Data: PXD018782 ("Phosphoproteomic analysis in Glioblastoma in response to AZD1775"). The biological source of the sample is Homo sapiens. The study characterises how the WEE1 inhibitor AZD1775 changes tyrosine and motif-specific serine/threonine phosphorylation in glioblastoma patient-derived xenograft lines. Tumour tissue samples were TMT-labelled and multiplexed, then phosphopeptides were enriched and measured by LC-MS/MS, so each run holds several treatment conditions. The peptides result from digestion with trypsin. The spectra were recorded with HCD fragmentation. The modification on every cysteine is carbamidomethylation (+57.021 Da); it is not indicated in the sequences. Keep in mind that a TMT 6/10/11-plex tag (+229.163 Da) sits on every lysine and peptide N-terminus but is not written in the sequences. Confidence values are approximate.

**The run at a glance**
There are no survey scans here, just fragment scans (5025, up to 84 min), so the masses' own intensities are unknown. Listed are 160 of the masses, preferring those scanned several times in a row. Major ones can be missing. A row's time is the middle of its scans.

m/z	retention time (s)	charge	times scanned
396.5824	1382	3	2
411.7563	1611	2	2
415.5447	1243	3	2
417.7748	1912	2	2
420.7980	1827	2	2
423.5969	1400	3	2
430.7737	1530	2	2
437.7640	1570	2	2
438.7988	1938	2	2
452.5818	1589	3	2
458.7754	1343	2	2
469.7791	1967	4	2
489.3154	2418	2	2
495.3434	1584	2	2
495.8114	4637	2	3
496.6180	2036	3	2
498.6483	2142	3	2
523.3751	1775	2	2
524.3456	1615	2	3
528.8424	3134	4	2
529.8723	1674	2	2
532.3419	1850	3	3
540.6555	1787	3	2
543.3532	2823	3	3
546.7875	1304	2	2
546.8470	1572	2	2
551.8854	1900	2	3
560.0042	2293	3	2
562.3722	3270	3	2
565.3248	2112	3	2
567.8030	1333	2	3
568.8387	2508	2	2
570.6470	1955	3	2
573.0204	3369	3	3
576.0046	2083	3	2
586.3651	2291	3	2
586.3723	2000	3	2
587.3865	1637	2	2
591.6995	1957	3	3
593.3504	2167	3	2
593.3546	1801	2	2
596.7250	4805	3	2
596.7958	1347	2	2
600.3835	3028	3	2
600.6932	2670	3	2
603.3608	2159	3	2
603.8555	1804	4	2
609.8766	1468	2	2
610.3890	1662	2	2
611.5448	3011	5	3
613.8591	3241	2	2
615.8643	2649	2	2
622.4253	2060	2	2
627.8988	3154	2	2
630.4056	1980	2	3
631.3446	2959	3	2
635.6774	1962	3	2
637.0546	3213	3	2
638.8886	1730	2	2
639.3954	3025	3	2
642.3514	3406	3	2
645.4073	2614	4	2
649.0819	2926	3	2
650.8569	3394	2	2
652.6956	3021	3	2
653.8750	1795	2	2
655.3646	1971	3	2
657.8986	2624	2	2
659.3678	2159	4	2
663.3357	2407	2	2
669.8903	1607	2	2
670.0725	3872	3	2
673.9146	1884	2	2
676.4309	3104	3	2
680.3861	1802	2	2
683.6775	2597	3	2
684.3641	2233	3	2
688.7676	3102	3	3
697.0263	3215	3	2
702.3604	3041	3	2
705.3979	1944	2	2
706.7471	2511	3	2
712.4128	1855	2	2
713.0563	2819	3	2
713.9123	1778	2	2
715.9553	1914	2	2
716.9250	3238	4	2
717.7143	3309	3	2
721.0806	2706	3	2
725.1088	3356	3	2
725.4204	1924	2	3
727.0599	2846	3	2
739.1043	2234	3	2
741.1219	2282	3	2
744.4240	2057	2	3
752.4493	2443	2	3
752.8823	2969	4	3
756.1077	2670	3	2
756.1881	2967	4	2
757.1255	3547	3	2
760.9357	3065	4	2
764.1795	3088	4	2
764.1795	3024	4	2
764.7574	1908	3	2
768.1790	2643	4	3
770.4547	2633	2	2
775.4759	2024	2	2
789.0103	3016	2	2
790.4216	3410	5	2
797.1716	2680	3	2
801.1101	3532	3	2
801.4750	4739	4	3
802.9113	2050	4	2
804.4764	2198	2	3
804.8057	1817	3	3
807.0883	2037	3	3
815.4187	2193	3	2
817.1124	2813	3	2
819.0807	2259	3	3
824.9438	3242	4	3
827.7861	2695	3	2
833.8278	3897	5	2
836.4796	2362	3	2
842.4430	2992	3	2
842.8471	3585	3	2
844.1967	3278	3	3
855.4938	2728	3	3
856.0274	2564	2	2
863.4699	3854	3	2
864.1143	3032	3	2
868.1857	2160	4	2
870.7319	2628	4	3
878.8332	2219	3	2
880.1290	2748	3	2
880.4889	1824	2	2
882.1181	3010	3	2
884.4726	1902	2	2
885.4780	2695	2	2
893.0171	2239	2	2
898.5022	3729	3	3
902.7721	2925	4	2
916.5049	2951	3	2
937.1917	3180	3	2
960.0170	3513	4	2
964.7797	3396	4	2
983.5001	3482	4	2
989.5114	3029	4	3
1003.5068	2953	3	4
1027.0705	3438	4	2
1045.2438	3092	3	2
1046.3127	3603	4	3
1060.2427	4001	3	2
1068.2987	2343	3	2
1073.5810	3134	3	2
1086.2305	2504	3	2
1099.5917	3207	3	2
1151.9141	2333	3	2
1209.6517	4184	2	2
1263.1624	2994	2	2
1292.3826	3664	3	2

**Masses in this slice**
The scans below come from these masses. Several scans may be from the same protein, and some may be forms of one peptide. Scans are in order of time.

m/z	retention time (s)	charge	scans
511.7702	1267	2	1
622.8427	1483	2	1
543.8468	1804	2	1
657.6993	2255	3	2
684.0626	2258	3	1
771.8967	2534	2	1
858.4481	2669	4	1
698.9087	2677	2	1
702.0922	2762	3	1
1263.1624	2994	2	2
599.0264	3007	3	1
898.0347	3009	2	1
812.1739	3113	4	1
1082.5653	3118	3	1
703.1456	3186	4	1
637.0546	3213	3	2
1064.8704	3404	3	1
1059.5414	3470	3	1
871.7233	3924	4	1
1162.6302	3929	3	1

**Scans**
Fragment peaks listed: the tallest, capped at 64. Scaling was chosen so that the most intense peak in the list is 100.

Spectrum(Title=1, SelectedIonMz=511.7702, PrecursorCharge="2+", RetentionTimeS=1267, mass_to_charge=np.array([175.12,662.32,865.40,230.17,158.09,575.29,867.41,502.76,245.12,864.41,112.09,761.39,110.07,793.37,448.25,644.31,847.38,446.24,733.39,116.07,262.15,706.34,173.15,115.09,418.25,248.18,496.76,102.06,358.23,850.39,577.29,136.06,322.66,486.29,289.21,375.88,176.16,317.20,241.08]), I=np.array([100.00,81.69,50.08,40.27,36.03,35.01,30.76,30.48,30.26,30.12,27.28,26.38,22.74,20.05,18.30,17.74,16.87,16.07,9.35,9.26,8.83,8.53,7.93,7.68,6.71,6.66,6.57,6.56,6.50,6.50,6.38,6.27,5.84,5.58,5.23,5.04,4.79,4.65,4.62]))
Best match: SEESVSR
How sure: 99%
Protein: Cytoskeleton-associated protein 4 (CKAP4, Q07065)
Fragment annotation: y1 = 175.12 | b4 = 662.32 | cleaved tag = 230.17 | y1-17 = 158.09 | b3 = 575.29 | parent-18(2+) = 502.76 | y2-17 = 245.12 | imm R-17 = 112.09 | b5 = 761.39 | y4 = 448.25 | b4-18 = 644.31 | b2 = 446.24 | a5 = 733.39 | y2 = 262.15 | y6 = 706.34 | a2 = 418.25 | imm E = 102.06 | y5 = 577.29 | a1 = 289.21 | b1 = 317.20

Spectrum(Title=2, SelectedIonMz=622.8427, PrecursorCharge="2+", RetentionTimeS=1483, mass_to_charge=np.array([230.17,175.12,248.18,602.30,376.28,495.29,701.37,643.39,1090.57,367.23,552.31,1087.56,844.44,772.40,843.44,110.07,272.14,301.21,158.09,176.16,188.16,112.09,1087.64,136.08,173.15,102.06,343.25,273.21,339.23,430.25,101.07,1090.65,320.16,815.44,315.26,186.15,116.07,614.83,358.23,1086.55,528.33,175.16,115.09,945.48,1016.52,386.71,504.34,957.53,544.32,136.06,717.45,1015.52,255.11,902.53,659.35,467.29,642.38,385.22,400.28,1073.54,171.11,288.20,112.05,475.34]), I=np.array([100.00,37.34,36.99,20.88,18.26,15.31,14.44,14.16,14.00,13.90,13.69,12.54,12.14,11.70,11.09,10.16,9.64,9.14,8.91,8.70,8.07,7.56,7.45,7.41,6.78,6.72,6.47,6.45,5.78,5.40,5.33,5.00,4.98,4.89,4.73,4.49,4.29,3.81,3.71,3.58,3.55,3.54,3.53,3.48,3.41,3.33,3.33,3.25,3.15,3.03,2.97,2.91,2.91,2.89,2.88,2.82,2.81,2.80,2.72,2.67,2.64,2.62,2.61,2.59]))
Best match: AEGDVAALNR
How sure: 99%
Protein: Tropomyosin alpha-4 chain (TPM4, P67936)
Fragment annotation: cleaved tag = 230.17 | y1 = 175.12 | b4 = 602.30 | b5 = 701.37 | y6 = 643.39 | b6 = 772.40 | b7 = 843.44 | y2-17 = 272.14 | b1 = 301.21 | y1-17 = 158.09 | imm R-17 = 112.09 | imm E = 102.06 | a1 = 273.21 | b2 = 430.25 | y8 = 815.44 | y5 = 544.32 | y3-17 = 385.22

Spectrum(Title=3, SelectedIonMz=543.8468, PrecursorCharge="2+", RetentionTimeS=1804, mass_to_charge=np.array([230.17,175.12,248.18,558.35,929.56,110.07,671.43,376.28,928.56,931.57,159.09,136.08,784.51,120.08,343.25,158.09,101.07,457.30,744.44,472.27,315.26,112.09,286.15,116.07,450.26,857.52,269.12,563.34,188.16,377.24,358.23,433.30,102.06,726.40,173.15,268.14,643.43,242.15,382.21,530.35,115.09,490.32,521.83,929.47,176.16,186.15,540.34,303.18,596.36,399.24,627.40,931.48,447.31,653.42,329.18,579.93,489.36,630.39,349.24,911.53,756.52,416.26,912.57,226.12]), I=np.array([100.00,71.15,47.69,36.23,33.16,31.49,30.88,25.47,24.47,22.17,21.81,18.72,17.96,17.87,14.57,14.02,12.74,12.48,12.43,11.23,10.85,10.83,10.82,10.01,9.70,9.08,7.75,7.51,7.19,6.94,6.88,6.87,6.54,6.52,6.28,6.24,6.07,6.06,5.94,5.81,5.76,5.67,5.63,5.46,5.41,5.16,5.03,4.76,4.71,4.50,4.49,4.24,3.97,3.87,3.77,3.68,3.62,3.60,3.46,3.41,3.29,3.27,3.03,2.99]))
Best match: LNTLLQR
How sure: 98%
Protein: Heterogeneous nuclear ribonucleoprotein U (HNRNPU, Q00839) (or a close relative)
Fragment annotation: cleaved tag = 230.17 | y1 = 175.12 | b3 = 558.35 | b4 = 671.43 | b5 = 784.51 | b1 = 343.25 | y1-17 = 158.09 | imm Q = 101.07 | b2 = 457.30 | y6 = 744.44 | a1 = 315.26 | imm R-17 = 112.09 | y2-17 = 286.15 | a4 = 643.43 | a3 = 530.35 | b3-18 = 540.34 | y2 = 303.18 | y3-17 = 399.24 | b4-18 = 653.42 | int(NTL) = 329.18 | y5 = 630.39 | a5 = 756.52 | y3 = 416.26 | b6 = 912.57

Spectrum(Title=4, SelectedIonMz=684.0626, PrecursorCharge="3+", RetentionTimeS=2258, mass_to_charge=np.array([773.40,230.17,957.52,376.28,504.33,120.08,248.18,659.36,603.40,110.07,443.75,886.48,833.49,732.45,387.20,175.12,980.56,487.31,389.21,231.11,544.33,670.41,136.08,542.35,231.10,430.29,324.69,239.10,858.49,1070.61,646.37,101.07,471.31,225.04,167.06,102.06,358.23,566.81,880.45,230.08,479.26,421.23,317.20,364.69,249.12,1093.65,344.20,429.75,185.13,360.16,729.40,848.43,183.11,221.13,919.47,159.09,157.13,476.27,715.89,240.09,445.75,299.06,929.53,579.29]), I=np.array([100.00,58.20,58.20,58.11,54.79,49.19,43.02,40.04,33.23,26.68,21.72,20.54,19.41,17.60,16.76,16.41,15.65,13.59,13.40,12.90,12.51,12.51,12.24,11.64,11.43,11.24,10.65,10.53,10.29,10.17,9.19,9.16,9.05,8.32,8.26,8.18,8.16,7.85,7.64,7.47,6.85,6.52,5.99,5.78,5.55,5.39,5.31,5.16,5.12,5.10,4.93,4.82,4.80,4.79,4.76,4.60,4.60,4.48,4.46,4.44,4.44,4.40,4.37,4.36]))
Best match: SINDNIAIFTEVQK
How sure: 99%
Protein: Cytoskeleton-associated protein 4 (CKAP4, Q07065)
Fragment annotation: b5 = 773.40 | cleaved tag = 230.17 | b7 = 957.52 | y1 = 376.28 | y2 = 504.33 | imm F = 120.08 | b4 = 659.36 | y3 = 603.40 | b6 = 886.48 | y5 = 833.49 | y4 = 732.45 | y6 = 980.56 | y2-17 = 487.31 | int(FT-18) = 231.11 | b3 = 544.33 | int(TE) = 231.10 | b2 = 430.29 | y13-18(2+) = 858.49 | b8 = 1070.61 | imm Q = 101.07 | imm E = 102.06 | int(ND) = 230.08 | b1 = 317.20 | int(FT) = 249.12 | y7 = 1093.65 | int(IA) = 185.13 | int(FT-28) = 221.13 | int(IA-28) = 157.13 | a7 = 929.53
Apparently also in the isolation window: RFDEILEASDGIMVAR (3+), giving y1 = 175.12 | y4 = 476.27 | y6 = 646.37 | y8 = 848.43 | y9 = 919.47

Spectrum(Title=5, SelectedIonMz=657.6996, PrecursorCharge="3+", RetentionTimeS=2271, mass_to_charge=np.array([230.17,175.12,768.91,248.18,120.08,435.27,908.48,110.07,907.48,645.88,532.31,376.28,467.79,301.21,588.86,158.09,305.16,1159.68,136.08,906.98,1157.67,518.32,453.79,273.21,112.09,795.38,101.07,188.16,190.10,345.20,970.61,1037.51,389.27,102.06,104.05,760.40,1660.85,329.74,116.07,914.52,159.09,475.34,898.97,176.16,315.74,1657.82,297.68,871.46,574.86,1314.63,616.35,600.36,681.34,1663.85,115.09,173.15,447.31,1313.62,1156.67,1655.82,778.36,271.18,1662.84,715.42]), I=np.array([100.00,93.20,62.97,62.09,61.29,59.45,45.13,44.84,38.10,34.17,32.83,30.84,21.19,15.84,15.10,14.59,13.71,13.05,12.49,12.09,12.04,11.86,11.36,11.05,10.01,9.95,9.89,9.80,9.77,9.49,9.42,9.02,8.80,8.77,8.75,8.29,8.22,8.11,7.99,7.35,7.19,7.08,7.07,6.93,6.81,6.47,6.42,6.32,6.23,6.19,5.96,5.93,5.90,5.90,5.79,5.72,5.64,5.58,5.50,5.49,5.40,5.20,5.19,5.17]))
Best match: AKFEELNMDLFR
How sure: 99%
Protein: Endoplasmic reticulum chaperone BiP (HSPA5, P11021)
Fragment annotation: cleaved tag = 230.17 | y1 = 175.12 | b9(2+) = 768.91 | imm F = 120.08 | y3 = 435.27 | b7(2+) = 645.88 | b5(2+) = 532.31 | b4(2+) = 467.79 | b1 = 301.21 | b6(2+) = 588.86 | y1-17 = 158.09 | y2-17 = 305.16 | b6-17 = 1159.68 | a1 = 273.21 | imm R-17 = 112.09 | y6 = 795.38 | y8 = 1037.51 | imm E = 102.06 | imm M = 104.05 | b9-17(2+) = 760.40 | b2(2+) = 329.74 | y10 M+1 = 1314.63 | y5 = 681.34 | y10 = 1313.62 | y6-17 = 778.36

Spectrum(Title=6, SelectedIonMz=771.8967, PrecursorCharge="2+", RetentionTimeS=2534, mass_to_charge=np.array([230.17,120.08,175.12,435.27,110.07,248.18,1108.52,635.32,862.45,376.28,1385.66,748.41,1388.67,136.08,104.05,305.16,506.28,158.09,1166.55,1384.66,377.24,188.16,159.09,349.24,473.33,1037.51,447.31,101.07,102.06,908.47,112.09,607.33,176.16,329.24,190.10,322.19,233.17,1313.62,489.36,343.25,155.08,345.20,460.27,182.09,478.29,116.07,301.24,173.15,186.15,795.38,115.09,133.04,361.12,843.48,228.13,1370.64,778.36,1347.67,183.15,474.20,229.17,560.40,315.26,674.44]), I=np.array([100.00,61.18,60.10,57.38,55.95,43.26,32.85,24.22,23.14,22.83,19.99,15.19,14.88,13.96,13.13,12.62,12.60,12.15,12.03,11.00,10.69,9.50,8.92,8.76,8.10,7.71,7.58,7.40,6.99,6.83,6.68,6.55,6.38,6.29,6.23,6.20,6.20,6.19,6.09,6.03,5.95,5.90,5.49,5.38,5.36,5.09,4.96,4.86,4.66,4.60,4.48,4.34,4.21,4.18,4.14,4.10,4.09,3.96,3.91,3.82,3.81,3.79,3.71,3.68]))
Compared with scan 5, this peptide measures about 428.30 Da lighter. The peaks in common include that scan's y1, y3, y6 and y8.
Best match: FEELNMDLFR
How sure: 99%
Protein: Endoplasmic reticulum chaperone BiP (HSPA5, P11021)
Fragment annotation: cleaved tag = 230.17 | imm F = 120.08 | y1 = 175.12 | y3 = 435.27 | b7 = 1108.52 | b3 = 635.32 | b5 = 862.45 | b4 = 748.41 | imm M = 104.05 | y2-17 = 305.16 | b2 = 506.28 | y1-17 = 158.09 | y9 = 1166.55 | b1 = 377.24 | a1 = 349.24 | y8 = 1037.51 | imm E = 102.06 | y7 = 908.47 | imm R-17 = 112.09 | a3 = 607.33 | y2 = 322.19 | a2 = 478.29 | y6 = 795.38 | int(NMD) = 361.12 | int(LN) = 228.13 | y6-17 = 778.36 | int(LNMD) = 474.20

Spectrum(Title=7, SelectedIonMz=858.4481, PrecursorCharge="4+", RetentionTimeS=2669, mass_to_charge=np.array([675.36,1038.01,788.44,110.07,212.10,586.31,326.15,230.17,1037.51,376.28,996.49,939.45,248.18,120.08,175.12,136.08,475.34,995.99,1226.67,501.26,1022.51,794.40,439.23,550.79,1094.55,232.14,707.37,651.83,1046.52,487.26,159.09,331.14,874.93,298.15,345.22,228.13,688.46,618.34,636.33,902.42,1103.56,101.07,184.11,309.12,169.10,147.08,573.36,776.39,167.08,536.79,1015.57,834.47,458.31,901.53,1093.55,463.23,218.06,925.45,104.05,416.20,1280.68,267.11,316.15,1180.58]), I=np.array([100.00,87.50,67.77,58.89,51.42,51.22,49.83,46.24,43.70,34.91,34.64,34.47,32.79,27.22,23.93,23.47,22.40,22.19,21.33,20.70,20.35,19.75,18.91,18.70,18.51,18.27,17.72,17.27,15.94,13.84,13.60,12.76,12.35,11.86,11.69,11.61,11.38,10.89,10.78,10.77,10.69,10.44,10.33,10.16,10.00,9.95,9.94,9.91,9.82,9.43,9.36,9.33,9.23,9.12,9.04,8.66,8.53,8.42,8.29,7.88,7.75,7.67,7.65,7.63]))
Best match: GYWASLDASTQTTHELTIPNNLIGCIIGR
How sure: 99%
Protein: Poly(rC)-binding protein 1 (PCBP1, Q15365)
Fragment annotation: y6 = 675.36 | b17-18(2+) M+1 = 1038.01 | y7 = 788.44 | imm H = 110.07 | int(PN) = 212.10 | int(PNN) = 326.15 | cleaved tag = 230.17 | b17-18(2+) = 1037.51 | b16(2+) M+1 = 996.49 | b15(2+) = 939.45 | y1 = 175.12 | imm Y = 136.08 | b16(2+) = 995.99 | y11 = 1226.67 | b7 = 1022.51 | b5 = 794.40 | int(IPNN) = 439.23 | y2 = 232.14 | b4 = 707.37 | b17(2+) = 1046.52 | imm W = 159.09 | int(IGC) = 331.14 | b14(2+) = 874.93 | y3 = 345.22 | int(NL) = 228.13 | y5 = 618.34 | b3 = 636.33 | imm Q = 101.07 | int(PN-28) = 184.11 | b5-18 = 776.39 | y9 = 1015.57 | y4 = 458.31 | y8 = 901.53 | b8 = 1093.55 | int(GC) = 218.06 | int(HE) = 267.11 | int(SLD) = 316.15 | b9 = 1180.58

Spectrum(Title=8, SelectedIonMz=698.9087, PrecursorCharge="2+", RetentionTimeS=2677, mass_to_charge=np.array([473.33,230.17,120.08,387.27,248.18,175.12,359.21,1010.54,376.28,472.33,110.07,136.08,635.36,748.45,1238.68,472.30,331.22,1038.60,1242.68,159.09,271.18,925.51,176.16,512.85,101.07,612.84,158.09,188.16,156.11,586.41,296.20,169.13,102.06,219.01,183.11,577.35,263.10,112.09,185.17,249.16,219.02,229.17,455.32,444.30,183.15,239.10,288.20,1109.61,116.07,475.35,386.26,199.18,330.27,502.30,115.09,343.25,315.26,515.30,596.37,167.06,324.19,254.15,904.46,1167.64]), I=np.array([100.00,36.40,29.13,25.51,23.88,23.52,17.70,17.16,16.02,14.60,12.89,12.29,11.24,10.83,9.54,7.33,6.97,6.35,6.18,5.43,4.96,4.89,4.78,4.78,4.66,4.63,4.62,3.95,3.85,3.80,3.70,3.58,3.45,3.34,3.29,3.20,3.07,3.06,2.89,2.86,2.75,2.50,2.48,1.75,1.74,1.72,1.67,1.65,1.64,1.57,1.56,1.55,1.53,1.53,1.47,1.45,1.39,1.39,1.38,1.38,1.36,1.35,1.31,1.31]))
Best match: ELYLFDVLR
How sure: 99%
Protein: Asparagine synthetase [glutamine-hydrolyzing] (ASNS, P08243)
Fragment annotation: cleaved tag = 230.17 | imm F = 120.08 | y3 = 387.27 | y1 = 175.12 | b1 = 359.21 | b6 = 1010.54 | imm Y = 136.08 | b3 = 635.36 | b4 = 748.45 | b2 = 472.30 | a1 = 331.22 | y8 = 1038.60 | y2-17 = 271.18 | y7 = 925.51 | y1-17 = 158.09 | imm E = 102.06 | imm R-17 = 112.09 | a2 = 444.30 | y2 = 288.20 | b7 = 1109.61 | y4 = 502.30

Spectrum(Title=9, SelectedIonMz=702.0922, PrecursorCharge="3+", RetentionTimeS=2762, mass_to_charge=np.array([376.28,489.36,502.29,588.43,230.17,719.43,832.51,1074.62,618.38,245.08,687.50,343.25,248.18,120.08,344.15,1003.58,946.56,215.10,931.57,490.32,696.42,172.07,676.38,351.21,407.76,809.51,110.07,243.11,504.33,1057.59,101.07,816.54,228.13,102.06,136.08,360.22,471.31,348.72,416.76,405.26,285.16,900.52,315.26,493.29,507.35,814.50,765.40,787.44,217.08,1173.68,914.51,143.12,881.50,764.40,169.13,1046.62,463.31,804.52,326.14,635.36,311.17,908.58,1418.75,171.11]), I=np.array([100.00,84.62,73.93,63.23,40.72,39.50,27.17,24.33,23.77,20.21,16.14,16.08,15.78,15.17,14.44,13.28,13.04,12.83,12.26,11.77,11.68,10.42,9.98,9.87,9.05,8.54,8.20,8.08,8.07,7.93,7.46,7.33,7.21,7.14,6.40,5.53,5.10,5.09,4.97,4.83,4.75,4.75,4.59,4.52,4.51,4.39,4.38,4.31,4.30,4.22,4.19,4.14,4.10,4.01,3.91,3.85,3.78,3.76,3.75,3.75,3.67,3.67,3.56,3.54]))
Best match: IFQTLNGAVDEVVLK
How sure: 90%
Protein: Procollagen-lysine,2-oxoglutarate 5-dioxygenase 2 (PLOD2, O00469)
Fragment annotation: y1 = 376.28 | y2 = 489.36 | y3 = 588.43 | cleaved tag = 230.17 | b4 = 719.43 | b5 = 832.51 | b8 = 1074.62 | b3 = 618.38 | int(DE) = 245.08 | y4 = 687.50 | b1 = 343.25 | imm F = 120.08 | int(VDE) = 344.15 | b7 = 1003.58 | b6 = 946.56 | int(VD) = 215.10 | y6 = 931.57 | b2 = 490.32 | int(NG) = 172.07 | int(NGA) = 243.11 | b8-17 = 1057.59 | imm Q = 101.07 | y5 = 816.54 | int(LN) = 228.13 | imm E = 102.06 | int(LNG) = 285.16 | a1 = 315.26 | b5-18 = 814.50 | int(DE-28) = 217.08 | b9 = 1173.68 | int(AV-28) = 143.12 | y14(2+) = 881.50 | a8 = 1046.62 | a5 = 804.52 | int(VDE-18) = 326.14 | int(AV) = 171.11
Apparently also in the isolation window: LAGPQLVQMFIGDGAK (3+), giving b3 = 471.31 | y3 = 504.33 | y5 = 676.38 | b5 = 696.42 | b6 = 809.51 | b7 = 908.58

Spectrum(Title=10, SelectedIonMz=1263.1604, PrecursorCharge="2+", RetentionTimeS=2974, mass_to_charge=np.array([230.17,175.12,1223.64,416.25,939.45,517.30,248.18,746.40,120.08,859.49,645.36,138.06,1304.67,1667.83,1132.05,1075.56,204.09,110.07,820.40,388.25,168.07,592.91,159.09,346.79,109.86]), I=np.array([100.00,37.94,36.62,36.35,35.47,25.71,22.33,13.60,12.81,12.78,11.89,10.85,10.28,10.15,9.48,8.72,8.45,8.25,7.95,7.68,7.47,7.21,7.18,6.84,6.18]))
Best match: WTQTLSELDLAVPFCVNFR
How sure: 90%
Protein: Nuclear migration protein nudC (NUDC, Q9Y266)
Fragment annotation: cleaved tag = 230.17 | y1 = 175.12 | b1 = 416.25 | y7 = 939.45 | b2 = 517.30 | b4 = 746.40 | imm F = 120.08 | b5 = 859.49 | b3 = 645.36 | b7 = 1075.56 | a1 = 388.25 | imm W = 159.09

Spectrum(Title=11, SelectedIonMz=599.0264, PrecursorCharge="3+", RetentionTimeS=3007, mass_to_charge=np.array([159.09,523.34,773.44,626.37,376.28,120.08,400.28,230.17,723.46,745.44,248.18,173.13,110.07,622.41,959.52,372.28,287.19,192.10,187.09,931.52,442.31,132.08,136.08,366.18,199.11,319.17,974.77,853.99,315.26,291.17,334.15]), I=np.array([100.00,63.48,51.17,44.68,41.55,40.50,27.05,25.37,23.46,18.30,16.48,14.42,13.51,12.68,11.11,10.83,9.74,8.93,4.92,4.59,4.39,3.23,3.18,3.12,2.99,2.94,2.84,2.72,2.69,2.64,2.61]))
Best match: GIPEFWLTVFK
How sure: 99%
Protein: Nucleosome assembly protein 1-like 1 (NAP1L1, P55209)
Fragment annotation: imm W = 159.09 | y2 = 523.34 | b5 = 773.44 | b4 = 626.37 | y1 = 376.28 | imm F = 120.08 | b2 = 400.28 | cleaved tag = 230.17 | y4 = 723.46 | a5 = 745.44 | y3 = 622.41 | b6 = 959.52 | a2 = 372.28 | b1 = 287.19 | a6 = 931.52 | int(FW) = 334.15

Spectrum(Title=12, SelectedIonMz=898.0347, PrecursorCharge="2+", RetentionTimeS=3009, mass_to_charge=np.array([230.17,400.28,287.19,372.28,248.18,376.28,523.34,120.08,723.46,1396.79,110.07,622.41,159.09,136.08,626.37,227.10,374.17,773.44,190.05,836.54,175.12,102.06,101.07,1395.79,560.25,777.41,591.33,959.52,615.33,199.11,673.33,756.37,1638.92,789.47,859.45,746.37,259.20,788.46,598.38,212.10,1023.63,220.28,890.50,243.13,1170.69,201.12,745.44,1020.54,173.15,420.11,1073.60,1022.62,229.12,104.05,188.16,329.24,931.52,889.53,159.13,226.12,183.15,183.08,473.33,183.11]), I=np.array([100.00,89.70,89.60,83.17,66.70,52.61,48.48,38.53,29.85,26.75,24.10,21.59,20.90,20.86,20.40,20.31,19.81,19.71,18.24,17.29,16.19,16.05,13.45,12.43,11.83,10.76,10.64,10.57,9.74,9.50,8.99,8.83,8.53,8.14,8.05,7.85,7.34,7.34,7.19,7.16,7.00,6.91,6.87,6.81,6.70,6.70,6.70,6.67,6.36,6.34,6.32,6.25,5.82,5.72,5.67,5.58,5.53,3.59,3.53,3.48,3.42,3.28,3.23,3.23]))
Same neutral mass as scan 11, in a different charge state and at about the same time. Shared peaks include scan 11's b2, b4, b5, b6, y1, y2, y3 and y4.
Best match: GIPEFWLTVFK
How sure: 99%
Protein: Nucleosome assembly protein 1-like 1 (NAP1L1, P55209)
Fragment annotation: cleaved tag = 230.17 | b2 = 400.28 | b1 = 287.19 | a2 = 372.28 | y1 = 376.28 | y2 = 523.34 | imm F = 120.08 | y4 = 723.46 | y3 = 622.41 | imm W = 159.09 | b4 = 626.37 | int(PE) = 227.10 | int(PEF) = 374.17 | b5 = 773.44 | y5 = 836.54 | imm E = 102.06 | y9 = 1395.79 | int(PEFW) = 560.25 | b6 = 959.52 | int(PE-28) = 199.11 | int(PEFWL) = 673.33 | a1 = 259.20 | a4 = 598.38 | y6 M+1 = 1023.63 | int(TV) = 201.12 | a5 = 745.44 | y6 = 1022.62 | a6 = 931.52 | int(TV-18) = 183.11

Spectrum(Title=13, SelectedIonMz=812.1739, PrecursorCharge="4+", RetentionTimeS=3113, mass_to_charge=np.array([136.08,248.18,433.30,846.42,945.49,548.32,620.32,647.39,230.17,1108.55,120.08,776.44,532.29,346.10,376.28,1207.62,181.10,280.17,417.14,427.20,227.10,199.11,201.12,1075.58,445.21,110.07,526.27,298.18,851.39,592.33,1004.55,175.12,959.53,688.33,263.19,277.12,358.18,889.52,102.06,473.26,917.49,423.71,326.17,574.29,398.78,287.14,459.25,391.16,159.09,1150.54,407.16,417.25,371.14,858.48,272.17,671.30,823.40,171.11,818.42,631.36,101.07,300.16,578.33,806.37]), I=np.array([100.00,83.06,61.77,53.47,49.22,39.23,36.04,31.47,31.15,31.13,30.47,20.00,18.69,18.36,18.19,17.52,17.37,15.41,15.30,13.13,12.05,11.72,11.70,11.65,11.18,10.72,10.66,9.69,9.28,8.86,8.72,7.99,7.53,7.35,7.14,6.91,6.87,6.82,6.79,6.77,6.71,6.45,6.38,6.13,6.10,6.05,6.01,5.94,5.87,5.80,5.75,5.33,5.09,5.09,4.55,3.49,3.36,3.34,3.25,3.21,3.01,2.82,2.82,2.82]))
Best match: DQFPEVYVPTVFENYIADIEVDGK
How sure: 99%
Protein: Rho-related GTP-binding protein RhoC (RHOC, P08134)
Fragment annotation: imm Y = 136.08 | y2 = 433.30 | b5 = 846.42 | b6 = 945.49 | y3 = 548.32 | b3 = 620.32 | y4 = 647.39 | cleaved tag = 230.17 | b7 = 1108.55 | imm F = 120.08 | y5 = 776.44 | y1 = 376.28 | b8 = 1207.62 | int(PT-18) = 181.10 | int(VPT-18) = 280.17 | int(PE) = 227.10 | int(PT) = 199.11 | int(TV) = 201.12 | y8 = 1075.58 | int(VPT) = 298.18 | a3 = 592.33 | y7 = 1004.55 | int(PTVFEN) = 688.33 | int(FE) = 277.12 | y6 = 889.52 | imm E = 102.06 | b2 = 473.26 | a6 = 917.49 | int(PEV) = 326.17 | int(PTVFE) = 574.29 | int(FEN) = 391.16 | int(ENY) = 407.16 | int(PT-28) = 171.11 | a5 = 818.42 | imm Q = 101.07 | int(IAD) = 300.16

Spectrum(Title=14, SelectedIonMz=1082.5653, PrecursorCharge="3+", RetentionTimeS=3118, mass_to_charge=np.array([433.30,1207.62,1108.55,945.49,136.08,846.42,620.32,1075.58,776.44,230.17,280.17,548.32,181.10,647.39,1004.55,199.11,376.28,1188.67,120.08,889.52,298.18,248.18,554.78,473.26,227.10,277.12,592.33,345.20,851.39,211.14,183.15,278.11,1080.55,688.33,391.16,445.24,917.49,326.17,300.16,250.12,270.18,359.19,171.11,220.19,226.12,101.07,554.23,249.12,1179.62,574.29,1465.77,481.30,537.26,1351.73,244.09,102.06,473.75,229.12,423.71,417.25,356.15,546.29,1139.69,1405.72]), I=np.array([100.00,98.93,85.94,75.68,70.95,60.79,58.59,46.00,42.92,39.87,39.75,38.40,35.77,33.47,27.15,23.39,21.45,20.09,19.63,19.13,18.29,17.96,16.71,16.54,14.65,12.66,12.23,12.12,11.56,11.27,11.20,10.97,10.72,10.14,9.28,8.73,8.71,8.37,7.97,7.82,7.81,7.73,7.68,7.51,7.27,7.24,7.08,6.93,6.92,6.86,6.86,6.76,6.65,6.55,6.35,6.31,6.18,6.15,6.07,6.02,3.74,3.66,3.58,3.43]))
Same neutral mass as scan 13, at another charge and at about the same time. Recurring here: that scan's y1, y2, y3, y4, y5, y6, y7 and y8.
Best match: DQFPEVYVPTVFENYIADIEVDGK
How sure: 99%
Protein: Rho-related GTP-binding protein RhoC (RHOC, P08134)
Fragment annotation: y2 = 433.30 | b8 = 1207.62 | b7 = 1108.55 | b6 = 945.49 | imm Y = 136.08 | b5 = 846.42 | b3 = 620.32 | y8 = 1075.58 | y5 = 776.44 | cleaved tag = 230.17 | int(VPT-18) = 280.17 | y3 = 548.32 | int(PT-18) = 181.10 | y4 = 647.39 | y7 = 1004.55 | int(PT) = 199.11 | y1 = 376.28 | y9 = 1188.67 | imm F = 120.08 | y6 = 889.52 | int(VPT) = 298.18 | b2 = 473.26 | int(PE) = 227.10 | int(FE) = 277.12 | a3 = 592.33 | b1 = 345.20 | int(NY) = 278.11 | a7 = 1080.55 | int(PTVFEN) = 688.33 | int(FEN) = 391.16 | int(PTVF) = 445.24 | a6 = 917.49 | int(PEV) = 326.17 | int(IAD) = 300.16 | int(NY-28) = 250.12 | int(PT-28) = 171.11 | imm Q = 101.07 | int(FENY) = 554.23 | int(FE-28) = 249.12 | a8 = 1179.62 | int(PTVFE) = 574.29 | y11 = 1465.77 | y10 = 1351.73 | int(EN) = 244.09 | imm E = 102.06 | int(EV) = 229.12 | b10 = 1405.72

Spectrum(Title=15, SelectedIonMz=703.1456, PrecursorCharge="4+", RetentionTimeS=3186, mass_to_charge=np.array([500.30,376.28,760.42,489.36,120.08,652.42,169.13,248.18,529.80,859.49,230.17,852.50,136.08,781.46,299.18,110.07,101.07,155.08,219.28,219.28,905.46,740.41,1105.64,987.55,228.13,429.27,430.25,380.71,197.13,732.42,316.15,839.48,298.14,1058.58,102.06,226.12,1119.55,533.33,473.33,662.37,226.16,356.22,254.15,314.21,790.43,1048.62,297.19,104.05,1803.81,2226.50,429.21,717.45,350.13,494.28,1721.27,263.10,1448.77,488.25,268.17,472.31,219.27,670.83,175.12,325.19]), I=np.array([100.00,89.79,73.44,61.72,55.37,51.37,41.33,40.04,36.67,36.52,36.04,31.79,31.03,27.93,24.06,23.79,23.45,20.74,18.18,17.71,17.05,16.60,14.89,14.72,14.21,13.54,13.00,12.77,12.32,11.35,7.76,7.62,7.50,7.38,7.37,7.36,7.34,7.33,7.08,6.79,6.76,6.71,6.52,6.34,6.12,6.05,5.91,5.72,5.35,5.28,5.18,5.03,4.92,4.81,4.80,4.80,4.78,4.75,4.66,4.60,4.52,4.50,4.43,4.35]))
Best match: AGAAPYVQAFDSLLAGPVAEYLK
How sure: 99%
Protein: Adenylyl cyclase-associated protein 1 (CAP1, Q01518)
Fragment annotation: b4 = 500.30 | y1 = 376.28 | b6 = 760.42 | y2 = 489.36 | imm F = 120.08 | y3 = 652.42 | int(PV-28) = 169.13 | b7 = 859.49 | cleaved tag = 230.17 | y5 = 852.50 | imm Y = 136.08 | y4 = 781.46 | imm Q = 101.07 | int(GP) = 155.08 | y8 = 1105.64 | b8 = 987.55 | int(VQ) = 228.13 | b3 = 429.27 | int(PV) = 197.13 | a6 = 732.42 | int(DSL) = 316.15 | int(DSL-18) = 298.14 | b9 = 1058.58 | imm E = 102.06 | int(AGP) = 226.12 | int(GPV) = 254.15 | int(SLL) = 314.21 | y7 = 1048.62 | int(FDS) = 350.13 | int(FD) = 263.10 | int(PYVQ) = 488.25 | int(PVA) = 268.17 | a4 = 472.31 | int(AGPV) = 325.19

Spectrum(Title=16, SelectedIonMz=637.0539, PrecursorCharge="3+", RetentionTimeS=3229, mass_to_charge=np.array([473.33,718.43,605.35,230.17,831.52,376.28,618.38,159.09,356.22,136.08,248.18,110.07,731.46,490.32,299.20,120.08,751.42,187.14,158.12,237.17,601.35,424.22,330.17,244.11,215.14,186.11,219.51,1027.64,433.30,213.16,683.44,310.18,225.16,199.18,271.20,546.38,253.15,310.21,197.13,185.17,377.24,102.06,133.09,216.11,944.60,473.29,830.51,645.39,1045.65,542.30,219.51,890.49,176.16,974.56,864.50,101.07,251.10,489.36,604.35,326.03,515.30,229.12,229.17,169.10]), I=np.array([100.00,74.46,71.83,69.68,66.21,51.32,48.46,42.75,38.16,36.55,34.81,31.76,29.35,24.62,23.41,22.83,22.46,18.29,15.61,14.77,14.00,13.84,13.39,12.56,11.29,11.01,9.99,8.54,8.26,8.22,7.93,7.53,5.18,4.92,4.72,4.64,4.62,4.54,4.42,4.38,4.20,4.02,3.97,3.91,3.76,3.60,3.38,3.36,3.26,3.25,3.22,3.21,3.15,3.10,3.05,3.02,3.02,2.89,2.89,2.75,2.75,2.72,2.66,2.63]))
Best match: FLDILLTLDYPK
How sure: 99%
Protein: Procollagen-lysine,2-oxoglutarate 5-dioxygenase 2 (PLOD2, O00469)
Fragment annotation: y2 = 473.33 | b4 = 718.43 | b3 = 605.35 | cleaved tag = 230.17 | b5 = 831.52 | y1 = 376.28 | y3-18 = 618.38 | imm Y = 136.08 | b2 = 490.32 | imm F = 120.08 | y4 = 751.42 | int(LT-28) = 187.14 | y2(2+) = 237.17 | int(TLD) = 330.17 | int(LT) = 215.14 | b7-18 = 1027.64 | int(LT-18) = 197.13 | b1 = 377.24 | b6 = 944.60 | b7 = 1045.65 | y5 = 864.50 | int(LD) = 229.12

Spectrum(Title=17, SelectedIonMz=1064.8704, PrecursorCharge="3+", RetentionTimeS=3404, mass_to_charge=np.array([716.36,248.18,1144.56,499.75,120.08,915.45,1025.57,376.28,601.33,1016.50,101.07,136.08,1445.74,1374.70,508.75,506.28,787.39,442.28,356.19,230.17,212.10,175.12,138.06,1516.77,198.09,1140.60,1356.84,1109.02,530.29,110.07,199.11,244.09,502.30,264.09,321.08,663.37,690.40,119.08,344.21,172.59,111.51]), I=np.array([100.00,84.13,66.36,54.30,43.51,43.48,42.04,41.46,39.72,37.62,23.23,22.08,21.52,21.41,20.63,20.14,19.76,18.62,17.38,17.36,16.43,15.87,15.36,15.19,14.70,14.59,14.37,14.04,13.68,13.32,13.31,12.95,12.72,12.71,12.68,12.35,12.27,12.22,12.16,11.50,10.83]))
Best match: NWADAQTQIQNIAASFDQEAAAILM[+15.9949]AR
How sure: 90%
Protein: Protein transport protein Sec23A (SEC23A, Q15436)
Fragment annotation: b4 = 716.36 | b8 = 1144.56 | imm F = 120.08 | b6 = 915.45 | y10-64 = 1025.57 | b3 = 601.33 | b7 = 1016.50 | imm Q = 101.07 | y14-64 = 1445.74 | y13-64 = 1374.70 | y4 = 506.28 | b5 = 787.39 | y4-64 = 442.28 | int(IQN) = 356.19 | cleaved tag = 230.17 | y1 = 175.12 | y15-64 = 1516.77 | y11-64 = 1140.60 | b2 = 530.29 | int(DQ) = 244.09 | a2 = 502.30 | y6 = 690.40 | b1 = 344.21

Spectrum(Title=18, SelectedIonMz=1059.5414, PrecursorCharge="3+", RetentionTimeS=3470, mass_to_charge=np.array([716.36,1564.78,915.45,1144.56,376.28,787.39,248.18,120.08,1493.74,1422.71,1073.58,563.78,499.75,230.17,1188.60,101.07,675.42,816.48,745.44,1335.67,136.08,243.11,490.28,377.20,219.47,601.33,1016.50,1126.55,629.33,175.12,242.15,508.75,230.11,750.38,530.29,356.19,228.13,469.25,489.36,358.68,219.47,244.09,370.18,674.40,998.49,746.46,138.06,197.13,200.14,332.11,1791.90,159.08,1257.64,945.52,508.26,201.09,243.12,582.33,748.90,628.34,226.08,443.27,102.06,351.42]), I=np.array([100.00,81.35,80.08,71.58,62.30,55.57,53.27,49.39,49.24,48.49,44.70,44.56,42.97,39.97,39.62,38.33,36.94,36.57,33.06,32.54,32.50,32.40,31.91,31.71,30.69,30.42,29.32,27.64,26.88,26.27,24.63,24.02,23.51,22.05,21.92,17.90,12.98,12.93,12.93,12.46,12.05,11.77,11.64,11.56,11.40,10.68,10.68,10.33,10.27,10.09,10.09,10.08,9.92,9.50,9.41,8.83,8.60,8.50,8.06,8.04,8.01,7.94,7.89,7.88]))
Compared with scan 17, the neutral mass is about 15.99 Da lighter. Recurring here: scan 17's b2, b3, b4, b5, b6, b7, b8 and y1. Shifted by that mass: scan 17's y4 to 490.28, y6 to 674.40.
Best match: NWADAQTQIQNIAASFDQEAAAILMAR
How sure: 99%
Protein: Protein transport protein Sec23A (SEC23A, Q15436)
Fragment annotation: b4 = 716.36 | y15 = 1564.78 | b6 = 915.45 | b8 = 1144.56 | b5 = 787.39 | imm F = 120.08 | y14 = 1493.74 | y13 = 1422.71 | y10 = 1073.58 | cleaved tag = 230.17 | y11 = 1188.60 | imm Q = 101.07 | y8 = 816.48 | y7 = 745.44 | y12 = 1335.67 | int(QN) = 243.11 | y4 = 490.28 | y3 = 377.20 | b3 = 601.33 | b7 = 1016.50 | b8-18 = 1126.55 | y1 = 175.12 | int(QI) = 242.15 | int(QT) = 230.11 | b2 = 530.29 | int(IQN) = 356.19 | int(NI) = 228.13 | int(DQ) = 244.09 | y6 = 674.40 | b7-18 = 998.49 | int(NI-28) = 200.14 | y17 = 1791.90 | int(AS) = 159.08 | b9 = 1257.64 | y9 = 945.52 | int(EA) = 201.09 | imm E = 102.06

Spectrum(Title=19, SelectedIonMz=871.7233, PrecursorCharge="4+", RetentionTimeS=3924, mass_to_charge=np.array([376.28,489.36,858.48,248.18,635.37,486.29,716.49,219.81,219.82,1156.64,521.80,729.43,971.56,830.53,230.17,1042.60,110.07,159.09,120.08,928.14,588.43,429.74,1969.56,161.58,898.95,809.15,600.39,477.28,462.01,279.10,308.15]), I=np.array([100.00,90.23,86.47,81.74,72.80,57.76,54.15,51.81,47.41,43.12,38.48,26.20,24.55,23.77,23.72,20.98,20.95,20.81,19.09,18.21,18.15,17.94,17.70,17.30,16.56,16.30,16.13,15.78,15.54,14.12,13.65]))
Best match: LGTVEELANLAAFLCSDYASWINGAVIK
How sure: 90%
Protein: 2,4-dienoyl-CoA reductase [(3E)-enoyl-CoA-producing], mitochondrial (DECR1, Q16698)
Fragment annotation: y1 = 376.28 | y2 = 489.36 | b6 = 858.48 | y5 = 716.49 | b9 = 1156.64 | b5 = 729.43 | b7 = 971.56 | y6 = 830.53 | cleaved tag = 230.17 | b8 = 1042.60 | imm W = 159.09 | imm F = 120.08 | y3 = 588.43 | b4 = 600.39 | int(DY) = 279.10

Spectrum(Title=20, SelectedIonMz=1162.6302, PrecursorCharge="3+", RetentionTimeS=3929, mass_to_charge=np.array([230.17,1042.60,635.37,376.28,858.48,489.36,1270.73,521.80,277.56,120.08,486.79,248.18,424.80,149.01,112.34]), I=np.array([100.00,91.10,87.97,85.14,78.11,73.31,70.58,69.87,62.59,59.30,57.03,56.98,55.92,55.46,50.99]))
Best match: LGTVEELANLAAFLCSDYASWINGAVIK picked at isotope +2
How sure: 50%
Lower-ranked matches: LGTVEELANLAAFLCSDYASWIN[+0.9840]GAVIK picked at isotope +1 (confidence 10%)
The extra dalton could be deamidation or an isotope peak.
Protein: 2,4-dienoyl-CoA reductase [(3E)-enoyl-CoA-producing], mitochondrial (DECR1, Q16698), if the peptide is right
Fragment annotation (best match): cleaved tag = 230.17 | b8 = 1042.60 | y1 = 376.28 | b6 = 858.48 | y2 = 489.36 | y10-17 = 1270.73 | imm F = 120.08

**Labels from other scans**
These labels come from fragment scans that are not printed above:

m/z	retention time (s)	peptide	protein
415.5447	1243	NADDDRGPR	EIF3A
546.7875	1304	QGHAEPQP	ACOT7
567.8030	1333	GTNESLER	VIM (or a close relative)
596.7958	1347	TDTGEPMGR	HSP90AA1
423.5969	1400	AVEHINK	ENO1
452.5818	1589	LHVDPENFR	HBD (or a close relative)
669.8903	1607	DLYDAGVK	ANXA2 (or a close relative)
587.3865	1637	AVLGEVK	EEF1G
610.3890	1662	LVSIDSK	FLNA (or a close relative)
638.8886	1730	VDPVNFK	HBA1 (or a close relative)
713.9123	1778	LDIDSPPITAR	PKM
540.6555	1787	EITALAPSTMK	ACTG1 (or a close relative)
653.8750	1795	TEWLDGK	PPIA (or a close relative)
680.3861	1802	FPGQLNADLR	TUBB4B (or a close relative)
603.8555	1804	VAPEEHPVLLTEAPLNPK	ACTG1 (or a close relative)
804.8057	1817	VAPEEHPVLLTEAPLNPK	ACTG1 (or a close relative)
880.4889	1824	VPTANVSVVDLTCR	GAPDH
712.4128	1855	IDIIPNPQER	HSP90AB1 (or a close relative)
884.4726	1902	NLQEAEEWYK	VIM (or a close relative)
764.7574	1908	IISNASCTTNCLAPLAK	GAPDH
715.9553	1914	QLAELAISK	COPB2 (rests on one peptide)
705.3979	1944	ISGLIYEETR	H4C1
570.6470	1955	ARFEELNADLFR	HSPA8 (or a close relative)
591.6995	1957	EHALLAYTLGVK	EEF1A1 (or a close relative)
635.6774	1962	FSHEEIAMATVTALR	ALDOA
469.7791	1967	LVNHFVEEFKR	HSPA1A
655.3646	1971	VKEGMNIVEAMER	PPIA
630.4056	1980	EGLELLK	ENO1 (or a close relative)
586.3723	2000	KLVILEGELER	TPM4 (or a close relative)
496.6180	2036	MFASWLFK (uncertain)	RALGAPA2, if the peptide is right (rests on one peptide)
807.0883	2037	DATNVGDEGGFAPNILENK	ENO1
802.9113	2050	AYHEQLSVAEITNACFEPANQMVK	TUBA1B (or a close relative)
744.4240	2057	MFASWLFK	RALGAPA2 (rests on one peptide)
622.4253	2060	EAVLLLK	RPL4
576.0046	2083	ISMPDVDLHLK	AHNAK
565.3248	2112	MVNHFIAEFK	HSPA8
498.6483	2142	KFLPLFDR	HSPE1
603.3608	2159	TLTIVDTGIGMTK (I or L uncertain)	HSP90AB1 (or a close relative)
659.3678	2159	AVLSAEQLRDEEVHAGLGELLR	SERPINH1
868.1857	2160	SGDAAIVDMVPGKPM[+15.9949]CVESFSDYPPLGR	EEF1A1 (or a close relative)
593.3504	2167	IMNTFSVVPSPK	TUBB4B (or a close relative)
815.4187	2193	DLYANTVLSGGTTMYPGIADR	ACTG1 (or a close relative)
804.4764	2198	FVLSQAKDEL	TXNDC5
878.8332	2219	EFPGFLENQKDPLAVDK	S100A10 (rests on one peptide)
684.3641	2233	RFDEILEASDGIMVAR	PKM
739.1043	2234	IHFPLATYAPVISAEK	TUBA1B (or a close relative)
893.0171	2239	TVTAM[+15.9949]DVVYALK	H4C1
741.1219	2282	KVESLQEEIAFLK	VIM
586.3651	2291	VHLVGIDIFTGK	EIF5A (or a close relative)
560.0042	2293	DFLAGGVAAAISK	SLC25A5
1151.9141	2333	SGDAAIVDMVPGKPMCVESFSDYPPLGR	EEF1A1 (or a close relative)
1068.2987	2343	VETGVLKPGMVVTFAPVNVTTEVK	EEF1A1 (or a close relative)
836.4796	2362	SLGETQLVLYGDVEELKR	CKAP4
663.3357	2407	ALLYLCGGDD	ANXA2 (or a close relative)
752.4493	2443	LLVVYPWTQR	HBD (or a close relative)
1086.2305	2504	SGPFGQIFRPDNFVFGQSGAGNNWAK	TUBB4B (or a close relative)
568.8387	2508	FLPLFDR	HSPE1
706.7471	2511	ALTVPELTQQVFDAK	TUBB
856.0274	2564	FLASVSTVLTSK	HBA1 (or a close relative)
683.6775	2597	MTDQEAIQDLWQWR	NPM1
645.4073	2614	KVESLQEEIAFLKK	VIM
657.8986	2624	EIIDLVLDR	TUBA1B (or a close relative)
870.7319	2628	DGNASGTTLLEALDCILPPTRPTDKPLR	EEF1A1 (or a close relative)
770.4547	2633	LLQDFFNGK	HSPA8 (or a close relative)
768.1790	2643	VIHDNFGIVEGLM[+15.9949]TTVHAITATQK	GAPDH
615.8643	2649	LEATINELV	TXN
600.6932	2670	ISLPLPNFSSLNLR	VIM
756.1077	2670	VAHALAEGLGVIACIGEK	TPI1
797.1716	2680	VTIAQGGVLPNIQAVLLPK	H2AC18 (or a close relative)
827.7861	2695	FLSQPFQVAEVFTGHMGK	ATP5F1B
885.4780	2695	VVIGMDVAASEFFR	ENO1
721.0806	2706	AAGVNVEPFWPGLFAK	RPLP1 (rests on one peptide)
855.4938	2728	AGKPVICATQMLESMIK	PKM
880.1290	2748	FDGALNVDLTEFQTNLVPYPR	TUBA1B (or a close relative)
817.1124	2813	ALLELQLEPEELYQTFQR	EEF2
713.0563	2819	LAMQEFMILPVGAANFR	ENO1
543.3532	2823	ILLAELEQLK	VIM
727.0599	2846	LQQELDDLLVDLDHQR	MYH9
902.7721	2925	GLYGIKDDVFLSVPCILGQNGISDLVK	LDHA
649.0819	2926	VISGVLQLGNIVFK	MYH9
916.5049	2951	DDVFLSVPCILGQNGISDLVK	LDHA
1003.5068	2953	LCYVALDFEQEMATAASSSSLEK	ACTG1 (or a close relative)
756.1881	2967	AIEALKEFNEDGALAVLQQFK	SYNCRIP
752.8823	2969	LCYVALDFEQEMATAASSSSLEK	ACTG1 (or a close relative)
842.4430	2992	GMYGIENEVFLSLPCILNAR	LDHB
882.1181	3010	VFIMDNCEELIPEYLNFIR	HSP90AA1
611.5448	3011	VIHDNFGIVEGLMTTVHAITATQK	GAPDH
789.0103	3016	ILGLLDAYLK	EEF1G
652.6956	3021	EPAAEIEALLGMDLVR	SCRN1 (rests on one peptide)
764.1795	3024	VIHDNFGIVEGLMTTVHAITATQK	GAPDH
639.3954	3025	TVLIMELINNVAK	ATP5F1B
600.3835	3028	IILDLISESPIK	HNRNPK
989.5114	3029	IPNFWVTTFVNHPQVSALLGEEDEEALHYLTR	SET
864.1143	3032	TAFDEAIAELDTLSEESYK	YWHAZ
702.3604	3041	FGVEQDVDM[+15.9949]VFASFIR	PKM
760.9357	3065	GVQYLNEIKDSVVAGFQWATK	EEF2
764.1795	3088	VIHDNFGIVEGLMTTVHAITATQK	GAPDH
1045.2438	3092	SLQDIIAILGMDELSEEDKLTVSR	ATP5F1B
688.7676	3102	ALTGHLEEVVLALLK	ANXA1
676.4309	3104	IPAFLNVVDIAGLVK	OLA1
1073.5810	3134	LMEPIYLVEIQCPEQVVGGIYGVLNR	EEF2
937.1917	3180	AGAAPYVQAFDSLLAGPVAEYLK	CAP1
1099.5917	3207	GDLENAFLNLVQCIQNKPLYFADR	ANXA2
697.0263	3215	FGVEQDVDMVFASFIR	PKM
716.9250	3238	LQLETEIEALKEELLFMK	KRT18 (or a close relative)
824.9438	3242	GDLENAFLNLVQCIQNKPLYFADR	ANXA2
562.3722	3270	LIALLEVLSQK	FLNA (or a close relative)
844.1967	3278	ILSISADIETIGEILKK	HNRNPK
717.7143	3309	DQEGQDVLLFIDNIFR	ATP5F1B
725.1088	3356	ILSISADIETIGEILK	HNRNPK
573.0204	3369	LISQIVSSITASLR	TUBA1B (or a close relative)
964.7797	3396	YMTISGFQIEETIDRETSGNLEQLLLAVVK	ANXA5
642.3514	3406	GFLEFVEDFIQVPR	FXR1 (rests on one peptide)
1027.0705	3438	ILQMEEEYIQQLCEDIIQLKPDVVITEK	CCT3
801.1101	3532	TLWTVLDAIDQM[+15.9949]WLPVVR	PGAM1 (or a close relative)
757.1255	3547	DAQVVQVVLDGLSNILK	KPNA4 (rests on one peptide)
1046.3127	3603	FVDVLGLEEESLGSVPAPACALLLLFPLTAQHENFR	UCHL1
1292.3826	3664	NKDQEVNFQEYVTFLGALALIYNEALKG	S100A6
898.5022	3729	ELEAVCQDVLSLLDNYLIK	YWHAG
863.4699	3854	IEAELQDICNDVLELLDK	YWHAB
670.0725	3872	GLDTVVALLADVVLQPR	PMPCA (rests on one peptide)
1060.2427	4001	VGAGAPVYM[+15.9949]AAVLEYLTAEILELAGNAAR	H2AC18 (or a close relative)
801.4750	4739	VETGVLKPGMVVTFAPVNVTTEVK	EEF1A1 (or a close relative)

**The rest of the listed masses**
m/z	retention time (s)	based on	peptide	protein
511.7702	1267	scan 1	SEESVSR	CKAP4
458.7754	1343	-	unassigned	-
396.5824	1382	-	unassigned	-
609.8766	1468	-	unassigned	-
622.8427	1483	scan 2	AEGDVAALNR	TPM4
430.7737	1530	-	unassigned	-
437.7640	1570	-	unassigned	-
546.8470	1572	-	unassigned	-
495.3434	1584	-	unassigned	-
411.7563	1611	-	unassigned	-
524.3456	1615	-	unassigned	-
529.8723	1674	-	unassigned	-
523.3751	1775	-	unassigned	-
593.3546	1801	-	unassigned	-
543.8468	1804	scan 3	LNTLLQR	HNRNPU (or a close relative)
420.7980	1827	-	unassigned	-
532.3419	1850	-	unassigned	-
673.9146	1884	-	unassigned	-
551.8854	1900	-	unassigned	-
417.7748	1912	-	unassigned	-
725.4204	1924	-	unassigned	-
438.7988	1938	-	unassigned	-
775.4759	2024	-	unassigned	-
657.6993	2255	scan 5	AKFEELNMDLFR	HSPA5
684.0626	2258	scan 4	SINDNIAIFTEVQK	CKAP4
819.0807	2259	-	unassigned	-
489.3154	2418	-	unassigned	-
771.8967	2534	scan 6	FEELNMDLFR	HSPA5
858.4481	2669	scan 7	GYWASLDASTQTTHELTIPNNLIGCIIGR	PCBP1
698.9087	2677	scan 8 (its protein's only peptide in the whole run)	ELYLFDVLR	ASNS (rests on one peptide)
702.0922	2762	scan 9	IFQTLNGAVDEVVLK	PLOD2
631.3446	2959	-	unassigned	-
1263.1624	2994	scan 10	WTQTLSELDLAVPFCVNFR	NUDC
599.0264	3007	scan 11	GIPEFWLTVFK	NAP1L1
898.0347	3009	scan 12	GIPEFWLTVFK	NAP1L1
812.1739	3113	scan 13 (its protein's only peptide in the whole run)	DQFPEVYVPTVFENYIADIEVDGK	RHOC (rests on one peptide)
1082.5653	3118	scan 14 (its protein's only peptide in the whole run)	DQFPEVYVPTVFENYIADIEVDGK	RHOC (rests on one peptide)
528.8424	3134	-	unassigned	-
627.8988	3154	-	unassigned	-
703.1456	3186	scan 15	AGAAPYVQAFDSLLAGPVAEYLK	CAP1
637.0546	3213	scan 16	FLDILLTLDYPK	PLOD2
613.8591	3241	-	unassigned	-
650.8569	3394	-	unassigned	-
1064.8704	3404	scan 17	NWADAQTQIQNIAASFDQEAAAILM[+15.9949]AR	SEC23A
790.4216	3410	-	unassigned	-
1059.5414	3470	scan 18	NWADAQTQIQNIAASFDQEAAAILMAR	SEC23A
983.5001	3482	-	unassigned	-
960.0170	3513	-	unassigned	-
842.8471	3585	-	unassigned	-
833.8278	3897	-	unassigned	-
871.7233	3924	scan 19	LGTVEELANLAAFLCSDYASWINGAVIK	DECR1
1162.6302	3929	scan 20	LGTVEELANLAAFLCSDYASWINGAVIK picked at isotope +2 (only a guess)	DECR1, if the peptide is right
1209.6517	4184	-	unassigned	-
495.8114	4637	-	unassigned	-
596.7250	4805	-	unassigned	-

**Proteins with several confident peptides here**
- Scans 1 and 4: 2 peptides of Cytoskeleton-associated protein 4 (CKAP4, Q07065). These scans cover residues 247-260 and 359-365 of its 602 residues.
- Scans 5 and 6: 2 peptides of Endoplasmic reticulum chaperone BiP (HSPA5, P11021). These scans cover residues 325-336 of its 654 residues.
- Scans 9 and 16: 2 peptides of Procollagen-lysine,2-oxoglutarate 5-dioxygenase 2 (PLOD2, O00469). These scans cover residues 218-232 and 314-325 of its 737 residues.